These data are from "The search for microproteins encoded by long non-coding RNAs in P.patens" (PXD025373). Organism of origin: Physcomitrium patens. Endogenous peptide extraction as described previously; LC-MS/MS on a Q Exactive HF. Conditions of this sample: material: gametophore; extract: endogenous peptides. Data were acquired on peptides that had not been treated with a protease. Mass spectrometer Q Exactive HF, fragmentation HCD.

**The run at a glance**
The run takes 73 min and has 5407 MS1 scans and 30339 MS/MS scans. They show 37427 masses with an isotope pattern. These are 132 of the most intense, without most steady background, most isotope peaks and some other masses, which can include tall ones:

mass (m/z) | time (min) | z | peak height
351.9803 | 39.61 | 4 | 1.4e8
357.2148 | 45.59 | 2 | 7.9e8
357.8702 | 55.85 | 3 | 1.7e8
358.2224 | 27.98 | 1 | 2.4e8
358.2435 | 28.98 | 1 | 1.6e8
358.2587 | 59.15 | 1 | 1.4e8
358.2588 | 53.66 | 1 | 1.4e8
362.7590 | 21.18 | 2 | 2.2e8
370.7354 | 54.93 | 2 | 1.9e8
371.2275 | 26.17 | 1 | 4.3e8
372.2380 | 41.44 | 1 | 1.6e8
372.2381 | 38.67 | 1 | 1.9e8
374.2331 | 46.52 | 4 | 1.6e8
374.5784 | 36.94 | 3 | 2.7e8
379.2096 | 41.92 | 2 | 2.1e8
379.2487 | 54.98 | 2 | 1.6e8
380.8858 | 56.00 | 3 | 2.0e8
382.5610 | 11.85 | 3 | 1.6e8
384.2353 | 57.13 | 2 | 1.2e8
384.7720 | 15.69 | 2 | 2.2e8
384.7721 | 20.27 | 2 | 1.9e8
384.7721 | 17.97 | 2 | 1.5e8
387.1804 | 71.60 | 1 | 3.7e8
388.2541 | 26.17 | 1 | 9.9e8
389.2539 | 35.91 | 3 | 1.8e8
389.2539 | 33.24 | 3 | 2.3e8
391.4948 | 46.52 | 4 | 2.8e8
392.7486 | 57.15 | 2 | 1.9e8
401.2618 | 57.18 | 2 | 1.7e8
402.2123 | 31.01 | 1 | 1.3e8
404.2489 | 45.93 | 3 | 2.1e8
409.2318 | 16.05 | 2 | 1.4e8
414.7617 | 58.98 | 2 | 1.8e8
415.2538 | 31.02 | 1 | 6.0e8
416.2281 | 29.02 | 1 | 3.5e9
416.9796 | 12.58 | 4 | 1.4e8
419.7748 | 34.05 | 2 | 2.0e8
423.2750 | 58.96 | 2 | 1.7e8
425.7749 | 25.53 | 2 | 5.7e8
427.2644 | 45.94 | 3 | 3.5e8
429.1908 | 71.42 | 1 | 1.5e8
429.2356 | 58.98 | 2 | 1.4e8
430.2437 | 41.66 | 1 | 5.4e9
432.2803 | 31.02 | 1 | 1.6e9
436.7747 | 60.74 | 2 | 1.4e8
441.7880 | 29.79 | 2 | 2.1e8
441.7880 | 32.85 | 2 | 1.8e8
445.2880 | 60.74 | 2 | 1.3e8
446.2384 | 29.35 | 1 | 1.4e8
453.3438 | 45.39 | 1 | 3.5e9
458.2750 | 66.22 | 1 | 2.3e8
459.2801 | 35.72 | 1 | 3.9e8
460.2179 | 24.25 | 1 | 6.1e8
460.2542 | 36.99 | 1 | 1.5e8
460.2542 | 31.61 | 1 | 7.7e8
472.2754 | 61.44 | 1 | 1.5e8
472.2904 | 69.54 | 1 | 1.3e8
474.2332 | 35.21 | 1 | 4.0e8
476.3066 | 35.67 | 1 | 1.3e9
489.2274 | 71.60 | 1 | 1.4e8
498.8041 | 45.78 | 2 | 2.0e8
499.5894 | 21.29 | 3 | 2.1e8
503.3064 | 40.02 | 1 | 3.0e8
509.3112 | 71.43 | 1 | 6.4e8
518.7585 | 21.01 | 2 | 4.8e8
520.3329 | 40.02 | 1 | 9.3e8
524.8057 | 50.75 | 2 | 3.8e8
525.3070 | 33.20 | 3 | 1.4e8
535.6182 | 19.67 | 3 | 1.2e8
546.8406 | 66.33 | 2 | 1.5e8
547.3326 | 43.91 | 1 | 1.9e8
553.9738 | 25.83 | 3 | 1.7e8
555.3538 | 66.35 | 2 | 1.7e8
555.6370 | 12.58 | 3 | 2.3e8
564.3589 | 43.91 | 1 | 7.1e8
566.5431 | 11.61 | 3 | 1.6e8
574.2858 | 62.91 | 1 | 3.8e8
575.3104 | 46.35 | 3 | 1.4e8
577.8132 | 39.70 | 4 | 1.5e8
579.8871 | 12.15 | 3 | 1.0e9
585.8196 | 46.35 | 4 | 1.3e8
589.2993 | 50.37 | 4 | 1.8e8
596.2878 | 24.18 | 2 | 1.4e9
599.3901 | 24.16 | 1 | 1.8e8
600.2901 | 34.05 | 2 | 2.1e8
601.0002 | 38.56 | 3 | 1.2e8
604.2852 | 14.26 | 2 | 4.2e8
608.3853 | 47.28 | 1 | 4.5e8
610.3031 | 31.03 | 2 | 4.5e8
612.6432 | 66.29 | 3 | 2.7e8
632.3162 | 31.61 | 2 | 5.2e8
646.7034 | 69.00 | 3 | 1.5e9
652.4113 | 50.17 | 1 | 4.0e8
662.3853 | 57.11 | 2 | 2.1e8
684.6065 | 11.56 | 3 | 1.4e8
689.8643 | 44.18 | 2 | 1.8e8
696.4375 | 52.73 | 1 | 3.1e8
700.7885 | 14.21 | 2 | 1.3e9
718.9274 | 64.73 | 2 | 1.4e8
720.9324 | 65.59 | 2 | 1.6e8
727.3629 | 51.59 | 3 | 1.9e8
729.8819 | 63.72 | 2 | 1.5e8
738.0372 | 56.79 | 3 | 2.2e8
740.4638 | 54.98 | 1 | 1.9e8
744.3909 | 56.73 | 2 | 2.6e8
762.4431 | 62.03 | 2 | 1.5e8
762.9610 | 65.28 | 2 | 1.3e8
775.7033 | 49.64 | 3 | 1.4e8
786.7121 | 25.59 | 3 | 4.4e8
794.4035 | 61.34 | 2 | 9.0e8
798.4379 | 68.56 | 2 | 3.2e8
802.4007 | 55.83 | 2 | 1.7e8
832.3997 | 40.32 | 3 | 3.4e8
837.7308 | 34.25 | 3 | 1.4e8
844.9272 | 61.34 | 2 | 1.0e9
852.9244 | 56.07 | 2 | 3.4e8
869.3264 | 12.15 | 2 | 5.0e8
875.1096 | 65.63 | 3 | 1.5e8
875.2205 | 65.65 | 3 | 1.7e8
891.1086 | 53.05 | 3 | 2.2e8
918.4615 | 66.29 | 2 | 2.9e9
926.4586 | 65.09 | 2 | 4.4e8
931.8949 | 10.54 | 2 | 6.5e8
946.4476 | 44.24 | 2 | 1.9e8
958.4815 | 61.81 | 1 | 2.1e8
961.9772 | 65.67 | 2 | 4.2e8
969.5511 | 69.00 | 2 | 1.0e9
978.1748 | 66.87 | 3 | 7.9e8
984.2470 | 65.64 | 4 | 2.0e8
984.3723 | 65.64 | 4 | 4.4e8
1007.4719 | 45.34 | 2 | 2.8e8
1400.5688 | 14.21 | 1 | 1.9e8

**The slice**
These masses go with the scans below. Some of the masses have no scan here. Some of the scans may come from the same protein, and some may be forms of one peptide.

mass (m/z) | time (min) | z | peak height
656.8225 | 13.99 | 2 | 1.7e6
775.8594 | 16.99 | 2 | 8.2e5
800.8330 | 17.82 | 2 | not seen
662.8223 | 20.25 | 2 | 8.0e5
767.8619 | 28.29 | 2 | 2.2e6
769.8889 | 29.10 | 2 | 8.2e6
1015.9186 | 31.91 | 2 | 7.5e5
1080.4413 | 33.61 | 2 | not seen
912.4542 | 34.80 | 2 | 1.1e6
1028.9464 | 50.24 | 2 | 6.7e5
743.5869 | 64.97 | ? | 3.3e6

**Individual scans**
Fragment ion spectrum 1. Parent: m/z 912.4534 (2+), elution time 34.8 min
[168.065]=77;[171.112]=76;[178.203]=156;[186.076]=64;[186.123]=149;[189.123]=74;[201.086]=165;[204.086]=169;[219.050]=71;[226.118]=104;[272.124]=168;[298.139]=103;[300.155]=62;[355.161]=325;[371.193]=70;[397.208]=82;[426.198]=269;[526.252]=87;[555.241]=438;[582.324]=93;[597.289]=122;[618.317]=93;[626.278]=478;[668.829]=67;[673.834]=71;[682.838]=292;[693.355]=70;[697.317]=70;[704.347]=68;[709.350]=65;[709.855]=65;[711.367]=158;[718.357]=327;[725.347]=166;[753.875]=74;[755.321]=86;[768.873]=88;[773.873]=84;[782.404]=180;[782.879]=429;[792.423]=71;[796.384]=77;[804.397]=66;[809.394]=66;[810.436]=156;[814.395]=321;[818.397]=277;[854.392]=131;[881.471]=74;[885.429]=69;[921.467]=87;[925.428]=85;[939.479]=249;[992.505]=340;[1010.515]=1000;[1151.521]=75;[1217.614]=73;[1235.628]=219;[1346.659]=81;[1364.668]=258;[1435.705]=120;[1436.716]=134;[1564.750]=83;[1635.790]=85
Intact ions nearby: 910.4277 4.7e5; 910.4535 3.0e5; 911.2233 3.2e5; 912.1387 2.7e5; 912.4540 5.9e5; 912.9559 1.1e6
Peptide: EVGKPEAVEAPGAEAEAVA (prob. 99%)
Protein: MBD domain-containing protein (LOC112291432, A0A2K1JGL7)
What each peak is:
- 171.11: y2-H2O
- 186.12: internal GK
- 189.12: y2
- 201.09: internal EA
- 226.12: internal APG
- 272.12: internal AEA
- 298.14: internal PEA
- 300.16: internal EAV
- 355.16: internal EAPG
- 371.19: y4-H2O
- 397.21: b4-NH3
- 426.20: internal PGAEA
- 526.25: internal PEAVE
- 555.24: internal PGAEAE
- 597.29: internal PEAVEA
- 618.32: b13^2
- 673.83: b14-H2O^2
- 682.84: b14^2
- 693.36: b7-H2O
- 709.35: b15-H2O^2
- 709.86: b15-H2O^2 13C
- 711.37: b7
- 718.36: b15^2
- 773.87: b16-H2O^2
- 782.88: b16^2
- 792.42: b8-H2O
- 796.38: y9-H2O
- 809.39: b17-H2O^2
- 810.44: b8
- 814.40: y9
- 818.40: b17^2
- 885.43: y10
- 921.47: b9-H2O
- 939.48: b9
- 992.51: b10-H2O
- 1010.52: b10
- 1217.61: b13-H2O
- 1235.63: b13
- 1346.66: b14-H2O
- 1364.67: b14
- 1435.71: b15
- 1436.72: b15 13C
- 1564.75: b16
- 1635.79: b17

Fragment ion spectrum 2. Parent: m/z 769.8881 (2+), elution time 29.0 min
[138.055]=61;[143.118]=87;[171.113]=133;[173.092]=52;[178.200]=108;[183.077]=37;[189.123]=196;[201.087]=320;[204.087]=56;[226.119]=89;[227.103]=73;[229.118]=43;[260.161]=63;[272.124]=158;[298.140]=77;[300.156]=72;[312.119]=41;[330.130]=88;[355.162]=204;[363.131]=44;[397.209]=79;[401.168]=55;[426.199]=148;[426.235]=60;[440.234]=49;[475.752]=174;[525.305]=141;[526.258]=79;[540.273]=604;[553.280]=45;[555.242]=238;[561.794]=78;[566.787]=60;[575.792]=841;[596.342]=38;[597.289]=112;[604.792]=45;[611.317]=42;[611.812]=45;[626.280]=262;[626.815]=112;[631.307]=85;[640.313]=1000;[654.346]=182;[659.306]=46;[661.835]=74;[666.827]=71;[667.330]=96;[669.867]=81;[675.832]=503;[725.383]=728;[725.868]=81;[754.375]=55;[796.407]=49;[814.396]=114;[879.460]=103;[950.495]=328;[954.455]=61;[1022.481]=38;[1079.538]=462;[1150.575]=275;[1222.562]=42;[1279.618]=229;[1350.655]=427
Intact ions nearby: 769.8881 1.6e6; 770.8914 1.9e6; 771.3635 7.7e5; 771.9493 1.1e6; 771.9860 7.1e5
Relative to scan 1, the neutral mass is about 285.13 Da lighter. Shared peaks include scan 1's y2 and y9. Moved by the same mass: that scan's b7 to 426.24 (b4 here), b8 to 525.31 (b5 here), b9 to 654.35 (b6 here), b10 to 725.38 (b7 here), b13 to 950.50 (b10 here).
Peptide: KPEAVEAPGAEAEAVA (prob. 99%)
Protein: MBD domain-containing protein (LOC112291432, A0A2K1JGL7)
What each peak is:
- 171.11: y2-H2O
- 173.09: internal EA-CO
- 183.08: internal EA-H2O
- 189.12: y2
- 201.09: internal EA
- 226.12: internal APG
- 227.10: internal PE
- 229.12: internal VE
- 260.16: y3
- 272.12: internal AEA
- 298.14: internal PEA
- 300.16: internal EAV
- 312.12: internal EAE-H2O
- 330.13: internal EAE
- 355.16: internal EAPG
- 397.21: internal PEAV
- 401.17: internal AEAE
- 426.20: internal PGAEA
- 426.24: b4
- 440.23: b9^2
- 475.75: b10^2
- 525.31: b5
- 540.27: b11^2
- 555.24: internal PGAEAE
- 566.79: b12-H2O^2
- 575.79: b12^2
- 597.29: internal PEAVEA
- 631.31: b13-H2O^2
- 640.31: b13^2
- 654.35: b6
- 666.83: b14-H2O^2
- 667.33: b14-H2O^2 13C
- 675.83: b14^2
- 725.38: b7
- 814.40: y9
- 879.46: b9
- 950.50: b10
- 1079.54: b11
- 1150.58: b12
- 1279.62: b13
- 1350.66: b14

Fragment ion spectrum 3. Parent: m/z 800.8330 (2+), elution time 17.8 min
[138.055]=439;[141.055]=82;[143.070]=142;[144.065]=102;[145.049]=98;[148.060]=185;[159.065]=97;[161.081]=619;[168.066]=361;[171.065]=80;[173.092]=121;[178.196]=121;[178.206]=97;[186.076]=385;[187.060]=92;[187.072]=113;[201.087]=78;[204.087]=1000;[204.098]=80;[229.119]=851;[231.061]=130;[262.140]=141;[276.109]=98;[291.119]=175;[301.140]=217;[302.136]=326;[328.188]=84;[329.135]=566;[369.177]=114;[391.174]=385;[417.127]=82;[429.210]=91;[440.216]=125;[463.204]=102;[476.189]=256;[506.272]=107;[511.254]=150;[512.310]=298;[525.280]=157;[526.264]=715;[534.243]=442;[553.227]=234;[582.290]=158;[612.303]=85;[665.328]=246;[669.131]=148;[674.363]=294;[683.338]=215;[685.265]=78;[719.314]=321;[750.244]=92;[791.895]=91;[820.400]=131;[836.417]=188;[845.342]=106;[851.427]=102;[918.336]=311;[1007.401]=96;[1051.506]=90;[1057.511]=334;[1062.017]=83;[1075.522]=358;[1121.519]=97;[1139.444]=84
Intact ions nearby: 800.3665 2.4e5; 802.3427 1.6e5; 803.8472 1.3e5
Peptide: APAAEAATPAAEGEDDD (prob. 90%)
Protein: Translation elongation factor EF1B beta/delta subunit guanine nucleotide exchange domain-containing protein (LOC112287604, A9T0G3)
What each peak is:
- 231.06: y2-H2O
- 440.22: b5
- 511.25: b6
- 582.29: b7
- 665.33: b8-H2O
- 683.34: b8
- 750.24: y7
- 851.43: b10
- 918.34: y9
- 1051.51: b12

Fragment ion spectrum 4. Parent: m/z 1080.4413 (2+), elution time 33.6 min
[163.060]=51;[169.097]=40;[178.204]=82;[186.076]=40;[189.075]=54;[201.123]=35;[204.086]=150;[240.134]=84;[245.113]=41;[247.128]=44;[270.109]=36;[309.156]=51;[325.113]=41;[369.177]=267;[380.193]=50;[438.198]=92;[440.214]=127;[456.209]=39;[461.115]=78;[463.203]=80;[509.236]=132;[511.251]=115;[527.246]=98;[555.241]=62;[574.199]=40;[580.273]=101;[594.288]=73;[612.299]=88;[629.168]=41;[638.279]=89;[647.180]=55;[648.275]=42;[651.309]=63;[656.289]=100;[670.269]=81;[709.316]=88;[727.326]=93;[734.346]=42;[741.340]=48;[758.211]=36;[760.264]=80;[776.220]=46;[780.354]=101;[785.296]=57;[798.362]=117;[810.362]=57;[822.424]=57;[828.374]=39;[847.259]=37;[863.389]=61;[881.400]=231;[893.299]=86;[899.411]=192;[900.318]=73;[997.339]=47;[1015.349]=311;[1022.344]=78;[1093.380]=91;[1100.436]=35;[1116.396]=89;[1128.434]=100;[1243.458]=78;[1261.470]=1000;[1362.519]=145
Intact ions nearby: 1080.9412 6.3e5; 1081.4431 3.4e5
Peptide: ESAPAAEAATPAAEGEDDDDLD (prob. 90%)
Protein: Translation elongation factor EF1B beta/delta subunit guanine nucleotide exchange domain-containing protein (LOC112287604, A9T0G3)
What each peak is:
- 169.10: internal AP
- 240.13: internal APA
- 247.13: y2
- 270.11: b3-H2O
- 369.18: internal PAAE
- 438.20: b5-H2O
- 440.21: internal PAAEA
- 456.21: b5
- 461.12: internal DDDD
- 509.24: b6-H2O
- 511.25: internal PAAEAA
- 527.25: b6
- 555.24: internal PAAEGE
- 574.20: y5-H2O
- 638.28: b7-H2O
- 656.29: b7
- 709.32: b8-H2O
- 727.33: b8
- 780.35: b9-H2O
- 798.36: b9
- 881.40: b10-H2O
- 893.30: y8
- 899.41: b10
- 1022.34: y9
- 1093.38: y10
- 1243.46: y12-H2O
- 1261.47: y12
- 1362.52: y13

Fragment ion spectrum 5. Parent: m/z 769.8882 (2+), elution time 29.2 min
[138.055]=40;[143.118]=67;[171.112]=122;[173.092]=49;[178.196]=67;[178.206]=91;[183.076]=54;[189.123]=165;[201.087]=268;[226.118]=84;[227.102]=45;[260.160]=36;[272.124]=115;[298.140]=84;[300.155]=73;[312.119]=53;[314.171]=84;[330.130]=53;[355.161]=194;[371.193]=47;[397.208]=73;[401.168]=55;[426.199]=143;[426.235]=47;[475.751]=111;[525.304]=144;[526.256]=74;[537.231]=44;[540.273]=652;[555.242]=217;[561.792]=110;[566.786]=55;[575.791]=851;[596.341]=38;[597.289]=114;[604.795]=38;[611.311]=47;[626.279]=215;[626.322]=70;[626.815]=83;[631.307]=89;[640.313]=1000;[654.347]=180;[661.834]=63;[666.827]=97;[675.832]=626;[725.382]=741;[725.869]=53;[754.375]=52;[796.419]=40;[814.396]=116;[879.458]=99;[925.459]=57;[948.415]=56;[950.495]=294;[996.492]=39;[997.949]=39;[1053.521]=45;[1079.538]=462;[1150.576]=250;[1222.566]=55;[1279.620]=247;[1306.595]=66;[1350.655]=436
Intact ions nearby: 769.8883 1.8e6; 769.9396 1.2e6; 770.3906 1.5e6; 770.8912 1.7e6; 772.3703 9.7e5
The same precursor as scan 2 and at about the same time. Shared peaks include scan 2's b12^2, b13, b13^2, b14, b14^2, y2, y3 and y9.
Peptide: KPEAVEAPGAEAEAVA (prob. 99%)
Protein: MBD domain-containing protein (LOC112291432, A0A2K1JGL7)
What each peak is:
- 171.11: y2-H2O
- 173.09: internal EA-CO
- 183.08: internal EA-H2O
- 189.12: y2
- 201.09: internal EA
- 226.12: internal APG
- 227.10: internal PE
- 260.16: y3
- 272.12: internal AEA
- 298.14: internal PEA
- 300.16: internal EAV
- 312.12: internal EAE-H2O
- 330.13: internal EAE
- 355.16: internal EAPG
- 371.19: y4-H2O
- 397.21: internal PEAV
- 401.17: internal AEAE
- 426.20: internal PGAEA
- 426.24: b4
- 475.75: b10^2
- 525.30: b5
- 526.26: internal PEAVE
- 540.27: b11^2
- 555.24: internal PGAEAE
- 566.79: b12-H2O^2
- 575.79: b12^2
- 597.29: internal PEAVEA
- 631.31: b13-H2O^2
- 640.31: b13^2
- 654.35: b6
- 666.83: b14-H2O^2
- 675.83: b14^2
- 725.38: b7
- 814.40: y9
- 879.46: b9
- 950.50: b10
- 1079.54: b11
- 1150.58: b12
- 1279.62: b13
- 1350.66: b14

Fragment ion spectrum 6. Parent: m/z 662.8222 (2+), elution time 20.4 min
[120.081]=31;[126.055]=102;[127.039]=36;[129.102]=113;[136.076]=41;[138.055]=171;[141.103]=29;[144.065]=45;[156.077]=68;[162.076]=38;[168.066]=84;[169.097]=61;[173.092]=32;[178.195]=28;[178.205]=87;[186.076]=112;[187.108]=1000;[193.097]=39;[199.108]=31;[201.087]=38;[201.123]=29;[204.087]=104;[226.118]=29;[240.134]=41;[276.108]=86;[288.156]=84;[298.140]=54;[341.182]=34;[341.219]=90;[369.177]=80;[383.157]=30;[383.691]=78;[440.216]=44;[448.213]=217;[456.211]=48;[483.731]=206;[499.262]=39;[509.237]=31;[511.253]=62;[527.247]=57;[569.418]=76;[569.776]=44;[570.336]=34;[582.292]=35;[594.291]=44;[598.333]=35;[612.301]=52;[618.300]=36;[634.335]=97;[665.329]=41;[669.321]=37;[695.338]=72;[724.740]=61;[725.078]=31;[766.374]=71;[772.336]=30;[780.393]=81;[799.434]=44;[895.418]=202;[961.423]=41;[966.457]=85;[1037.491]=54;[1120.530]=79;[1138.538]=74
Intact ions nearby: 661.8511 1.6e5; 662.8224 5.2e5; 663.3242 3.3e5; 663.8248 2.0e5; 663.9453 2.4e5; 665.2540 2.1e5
Peptide: APAESAPAAEAATPA (prob. 99%)
Protein: Translation elongation factor EF1B beta/delta subunit guanine nucleotide exchange domain-containing protein (LOC112287604, A9T0G3)
What each peak is:
- 141.10: a2
- 169.10: b2
- 173.09: internal AT
- 187.11: y2
- 199.11: internal TP
- 201.09: internal AE
- 240.13: b3
- 288.16: y3
- 298.14: internal PAE
- 341.18: y4-H2O
- 369.18: b4
- 440.22: internal PAAEA
- 456.21: b5
- 509.24: b6-H2O
- 511.25: internal PAAEAA
- 527.25: b6
- 612.30: y7-H2O
- 695.34: b8
- 766.37: b9
- 780.39: y9-H2O
- 895.42: b10
- 966.46: b11
- 1037.49: b12
- 1120.53: b13-H2O
- 1138.54: b13

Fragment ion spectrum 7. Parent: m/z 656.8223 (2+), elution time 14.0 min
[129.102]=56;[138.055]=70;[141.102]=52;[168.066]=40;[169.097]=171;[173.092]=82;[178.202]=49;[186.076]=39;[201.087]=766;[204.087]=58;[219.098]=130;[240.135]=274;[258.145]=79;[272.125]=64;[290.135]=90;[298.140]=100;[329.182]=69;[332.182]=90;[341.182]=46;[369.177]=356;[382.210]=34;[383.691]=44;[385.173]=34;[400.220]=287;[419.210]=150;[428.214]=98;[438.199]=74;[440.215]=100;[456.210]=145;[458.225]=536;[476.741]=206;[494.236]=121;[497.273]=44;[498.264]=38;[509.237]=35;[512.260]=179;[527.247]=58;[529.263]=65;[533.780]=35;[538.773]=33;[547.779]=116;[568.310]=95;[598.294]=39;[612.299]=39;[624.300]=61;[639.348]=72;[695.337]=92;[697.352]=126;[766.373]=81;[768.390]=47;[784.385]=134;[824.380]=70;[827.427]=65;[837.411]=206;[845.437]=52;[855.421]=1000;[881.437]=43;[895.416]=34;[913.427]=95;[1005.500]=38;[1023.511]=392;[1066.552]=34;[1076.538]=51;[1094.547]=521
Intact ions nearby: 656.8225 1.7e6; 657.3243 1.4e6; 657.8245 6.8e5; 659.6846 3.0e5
Peptide: KEAAPAESAPAAEA (prob. 99%)
Protein: Translation elongation factor EF1B beta/delta subunit guanine nucleotide exchange domain-containing protein (LOC112287604, A9T0G3)
What each peak is:
- 141.10: internal AP-CO
- 169.10: internal AP
- 201.09: y2-H2O
- 219.10: y2
- 240.14: b2-H2O
- 258.15: b2
- 272.13: y3-H2O
- 290.14: y3
- 298.14: internal PAE
- 329.18: b3
- 369.18: internal EAAP
- 382.21: b4-H2O
- 383.69: b8-H2O^2
- 385.17: internal PAES
- 400.22: b4
- 419.21: b9-H2O^2
- 428.21: b9^2
- 440.22: y5-H2O
- 456.21: internal PAESA
- 458.23: y5
- 476.74: b10^2
- 497.27: b5
- 512.26: b11^2
- 529.26: y6
- 538.77: b12-H2O^2
- 547.78: b12^2
- 568.31: b6
- 612.30: b13^2
- 697.35: b7
- 766.37: b8-H2O
- 784.39: b8
- 827.43: a9
- 837.41: b9-H2O
- 855.42: b9
- 895.42: y10-H2O
- 913.43: y10
- 1005.50: b11-H2O
- 1023.51: b11
- 1066.55: a12
- 1076.54: b12-H2O
- 1094.55: b12

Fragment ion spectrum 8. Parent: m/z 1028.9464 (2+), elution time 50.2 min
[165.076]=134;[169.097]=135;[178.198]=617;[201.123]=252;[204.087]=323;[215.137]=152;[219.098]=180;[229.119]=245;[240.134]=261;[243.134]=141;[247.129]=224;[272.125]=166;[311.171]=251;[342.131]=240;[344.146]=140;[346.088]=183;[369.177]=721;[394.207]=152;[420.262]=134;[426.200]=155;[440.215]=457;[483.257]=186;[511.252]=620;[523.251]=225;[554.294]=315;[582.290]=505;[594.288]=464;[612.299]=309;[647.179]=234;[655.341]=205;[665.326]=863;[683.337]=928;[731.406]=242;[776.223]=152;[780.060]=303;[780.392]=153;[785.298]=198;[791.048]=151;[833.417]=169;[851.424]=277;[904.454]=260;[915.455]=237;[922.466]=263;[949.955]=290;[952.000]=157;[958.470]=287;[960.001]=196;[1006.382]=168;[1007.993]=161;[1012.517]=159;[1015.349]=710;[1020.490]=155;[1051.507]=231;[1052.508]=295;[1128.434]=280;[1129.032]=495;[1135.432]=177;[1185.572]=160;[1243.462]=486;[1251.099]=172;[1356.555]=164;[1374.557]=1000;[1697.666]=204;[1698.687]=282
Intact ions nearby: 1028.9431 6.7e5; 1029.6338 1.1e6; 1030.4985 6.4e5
Relative to scan 3, this peptide measures about 456.23 Da heavier. Recurring here: scan 3's b5, b6, b7, b8, b10 and b12. Moved by the same mass: scan 3's y9 to 1374.56 (y13 here).
Peptide: APAAEAATPAAEGEDDDDLDL (prob. 99%)
Protein: Translation elongation factor EF1B beta/delta subunit guanine nucleotide exchange domain-containing protein (LOC112287604, A9T0G3)
What each peak is:
- 169.10: b2
- 229.12: y2-H2O
- 240.13: b3
- 247.13: y2
- 272.13: internal AAE
- 311.17: b4
- 344.15: internal DDL
- 346.09: internal DDD
- 369.18: internal PAAE
- 426.20: internal PAAEG
- 440.22: b5
- 483.26: a6
- 511.25: b6
- 554.29: a7
- 582.29: b7
- 655.34: a8
- 665.33: b8-H2O
- 683.34: b8
- 780.39: b9
- 833.42: b10-H2O
- 851.42: b10
- 904.45: b11-H2O
- 922.47: b11
- 1006.38: y9
- 1051.51: b12
- 1052.51: b12 13C
- 1135.43: y10
- 1356.56: y13-H2O
- 1374.56: y13
- 1697.67: b18

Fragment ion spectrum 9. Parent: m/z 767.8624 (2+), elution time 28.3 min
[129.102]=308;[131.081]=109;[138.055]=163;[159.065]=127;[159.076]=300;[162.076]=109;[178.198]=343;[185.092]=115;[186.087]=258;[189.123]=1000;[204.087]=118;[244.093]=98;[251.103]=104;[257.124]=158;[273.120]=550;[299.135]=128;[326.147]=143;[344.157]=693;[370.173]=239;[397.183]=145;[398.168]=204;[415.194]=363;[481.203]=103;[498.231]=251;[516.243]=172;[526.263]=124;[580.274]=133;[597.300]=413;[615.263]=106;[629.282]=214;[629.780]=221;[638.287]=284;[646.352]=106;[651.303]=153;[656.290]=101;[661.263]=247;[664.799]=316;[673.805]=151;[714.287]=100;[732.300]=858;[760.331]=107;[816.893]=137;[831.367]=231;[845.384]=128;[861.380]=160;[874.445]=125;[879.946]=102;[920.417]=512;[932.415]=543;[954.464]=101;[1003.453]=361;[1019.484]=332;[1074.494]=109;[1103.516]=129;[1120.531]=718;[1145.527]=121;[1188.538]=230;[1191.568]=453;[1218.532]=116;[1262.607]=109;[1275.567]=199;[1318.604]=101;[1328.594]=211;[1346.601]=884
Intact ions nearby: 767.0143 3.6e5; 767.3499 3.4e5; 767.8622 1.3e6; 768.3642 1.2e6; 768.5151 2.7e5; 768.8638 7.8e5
Peptide: SANAATVKMGGDDGALG (prob. 99%)
Protein: Plastocyanin, chloroplastic (PETE, Q9SXW9)
What each peak is:
- 131.08: a2
- 159.08: b2
- 186.09: internal AN
- 189.12: y2
- 244.09: internal DGA
- 257.12: internal ANA
- 273.12: b3
- 326.15: b4-H2O
- 344.16: b4
- 397.18: b5-H2O
- 398.17: b5-NH3
- 415.19: b5
- 498.23: b6-H2O
- 516.24: b6
- 597.30: b7-H2O
- 629.28: b14-H2O^2
- 629.78: b14-H2O^2 13C
- 638.29: b14^2
- 664.80: b15-H2O^2
- 673.81: b15^2
- 874.45: b9
- 920.42: y10
- 1019.48: y11
- 1103.52: b12
- 1120.53: y12
- 1191.57: y13
- 1218.53: b13
- 1262.61: y14
- 1275.57: b14
- 1318.60: a15
- 1328.59: b15-H2O
- 1346.60: b15

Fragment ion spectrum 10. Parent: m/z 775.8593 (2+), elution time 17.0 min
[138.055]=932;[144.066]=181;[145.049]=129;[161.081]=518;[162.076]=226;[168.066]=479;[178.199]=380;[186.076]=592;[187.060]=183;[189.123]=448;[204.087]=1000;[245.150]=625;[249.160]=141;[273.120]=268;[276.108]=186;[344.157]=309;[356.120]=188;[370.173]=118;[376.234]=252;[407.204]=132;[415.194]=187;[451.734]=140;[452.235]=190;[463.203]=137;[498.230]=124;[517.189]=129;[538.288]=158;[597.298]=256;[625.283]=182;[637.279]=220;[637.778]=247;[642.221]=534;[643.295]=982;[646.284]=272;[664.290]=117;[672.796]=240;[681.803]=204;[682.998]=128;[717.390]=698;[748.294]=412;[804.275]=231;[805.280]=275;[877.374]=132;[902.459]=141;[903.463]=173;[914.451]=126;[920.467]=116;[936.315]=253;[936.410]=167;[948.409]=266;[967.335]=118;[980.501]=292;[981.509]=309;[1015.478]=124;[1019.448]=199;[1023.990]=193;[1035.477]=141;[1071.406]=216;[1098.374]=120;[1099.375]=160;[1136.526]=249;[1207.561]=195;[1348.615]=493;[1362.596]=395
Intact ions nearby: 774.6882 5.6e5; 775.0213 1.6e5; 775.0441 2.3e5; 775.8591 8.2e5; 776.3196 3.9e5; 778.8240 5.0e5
Relative to scan 9, the neutral mass is about 15.99 Da heavier. The peaks in common include that scan's b3, b4, b5 and y2. Shifted by that mass, divided by the ion's charge: that scan's b14^2 to 646.28, b15 to 1362.60, b15^2 to 681.80, y10 to 936.41, y11 to 1035.48.
Peptide: SANAATVKM(+15.99)GGDDGALG (prob. 90%)
Protein: Plastocyanin, chloroplastic (PETE, Q9SXW9)
What each peak is:
- 189.12: y2
- 273.12: b3
- 344.16: b4
- 415.19: b5
- 498.23: b6-H2O
- 597.30: b7-H2O
- 637.28: b14-H2O^2
- 637.78: b14-H2O^2 13C
- 646.28: b14^2
- 672.80: b15-H2O^2
- 681.80: b15^2
- 936.41: y10
- 1035.48: y11
- 1136.53: y12
- 1207.56: y13
- 1362.60: b15

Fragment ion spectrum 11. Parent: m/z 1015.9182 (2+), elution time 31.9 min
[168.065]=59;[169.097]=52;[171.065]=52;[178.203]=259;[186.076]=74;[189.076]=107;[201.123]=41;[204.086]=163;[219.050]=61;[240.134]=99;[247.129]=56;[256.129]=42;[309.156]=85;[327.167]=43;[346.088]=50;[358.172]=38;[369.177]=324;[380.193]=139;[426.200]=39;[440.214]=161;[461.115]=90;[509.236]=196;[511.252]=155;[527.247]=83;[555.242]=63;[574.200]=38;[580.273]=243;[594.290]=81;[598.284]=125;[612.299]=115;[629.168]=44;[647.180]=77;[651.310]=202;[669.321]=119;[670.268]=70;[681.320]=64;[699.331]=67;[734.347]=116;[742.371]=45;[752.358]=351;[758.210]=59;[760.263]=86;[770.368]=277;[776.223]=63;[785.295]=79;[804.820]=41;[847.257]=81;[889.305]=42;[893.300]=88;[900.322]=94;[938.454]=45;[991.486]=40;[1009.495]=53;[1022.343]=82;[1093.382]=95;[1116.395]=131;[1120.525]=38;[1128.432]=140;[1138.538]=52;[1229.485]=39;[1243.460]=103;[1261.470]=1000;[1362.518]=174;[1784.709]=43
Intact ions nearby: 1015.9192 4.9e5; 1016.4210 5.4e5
Relative to scan 4, the neutral mass is about 129.05 Da lighter. Shared peaks include that scan's y2, y8, y9, y10, y12 and y13. Moved by the same mass: that scan's b5 to 327.17 (b4 here), b7 to 527.25 (b6 here), b8 to 598.28 (b7 here), b9 to 669.32 (b8 here), b10 to 770.37 (b9 here).
Peptide: SAPAAEAATPAAEGEDDDDLD (prob. 99%)
Protein: Translation elongation factor EF1B beta/delta subunit guanine nucleotide exchange domain-containing protein (LOC112287604, A9T0G3)
What each peak is:
- 169.10: internal AP
- 240.13: internal APA
- 247.13: y2
- 256.13: b3
- 309.16: b4-H2O
- 327.17: b4
- 346.09: internal DDD
- 369.18: internal PAAE
- 380.19: b5-H2O
- 426.20: internal PAAEG
- 440.21: internal PAAEA
- 461.12: internal DDDD
- 509.24: b6-H2O
- 511.25: internal PAAEAA
- 527.25: b6
- 555.24: internal PAAEGE
- 574.20: y5-H2O
- 580.27: b7-H2O
- 598.28: b7
- 651.31: b8-H2O
- 669.32: b8
- 742.37: a9
- 752.36: b9-H2O
- 770.37: b9
- 893.30: y8
- 938.45: b11
- 991.49: b12-H2O
- 1009.50: b12
- 1022.34: y9
- 1093.38: y10
- 1120.53: b13-H2O
- 1138.54: b13
- 1243.46: y12-H2O
- 1261.47: y12
- 1362.52: y13
- 1784.71: b19

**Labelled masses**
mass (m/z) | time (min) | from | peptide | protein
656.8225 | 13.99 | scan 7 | KEAAPAESAPAAEA | Translation elongation factor EF1B beta/delta subunit guanine nucleotide exchange domain-containing protein (A9T0G3)
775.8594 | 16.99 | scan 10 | SANAATVKM(+15.99)GGDDGALG | PETE
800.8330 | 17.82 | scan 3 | APAAEAATPAAEGEDDD | Translation elongation factor EF1B beta/delta subunit guanine nucleotide exchange domain-containing protein (A9T0G3)
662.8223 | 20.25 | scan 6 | APAESAPAAEAATPA | Translation elongation factor EF1B beta/delta subunit guanine nucleotide exchange domain-containing protein (A9T0G3)
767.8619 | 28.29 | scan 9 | SANAATVKMGGDDGALG | PETE
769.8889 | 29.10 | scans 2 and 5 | KPEAVEAPGAEAEAVA | MBD domain-containing protein (A0A2K1JGL7)
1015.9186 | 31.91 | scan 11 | SAPAAEAATPAAEGEDDDDLD | Translation elongation factor EF1B beta/delta subunit guanine nucleotide exchange domain-containing protein (A9T0G3)
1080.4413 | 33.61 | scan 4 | ESAPAAEAATPAAEGEDDDDLD | Translation elongation factor EF1B beta/delta subunit guanine nucleotide exchange domain-containing protein (A9T0G3)
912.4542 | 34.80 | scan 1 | EVGKPEAVEAPGAEAEAVA | MBD domain-containing protein (A0A2K1JGL7)
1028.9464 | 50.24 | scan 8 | APAAEAATPAAEGEDDDDLDL | Translation elongation factor EF1B beta/delta subunit guanine nucleotide exchange domain-containing protein (A9T0G3)
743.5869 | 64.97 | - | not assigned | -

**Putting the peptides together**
- Scans 1, 2 and 5: 2 peptides of MBD domain-containing protein (LOC112291432, A0A2K1JGL7). These scans cover residues 288-306 of its 306 residues.
- Scans 3, 4, 6, 7, 8 and 11: 6 peptides of Translation elongation factor EF1B beta/delta subunit guanine nucleotide exchange domain-containing protein (LOC112287604, A9T0G3). These scans cover residues 87-115 of its 236 residues.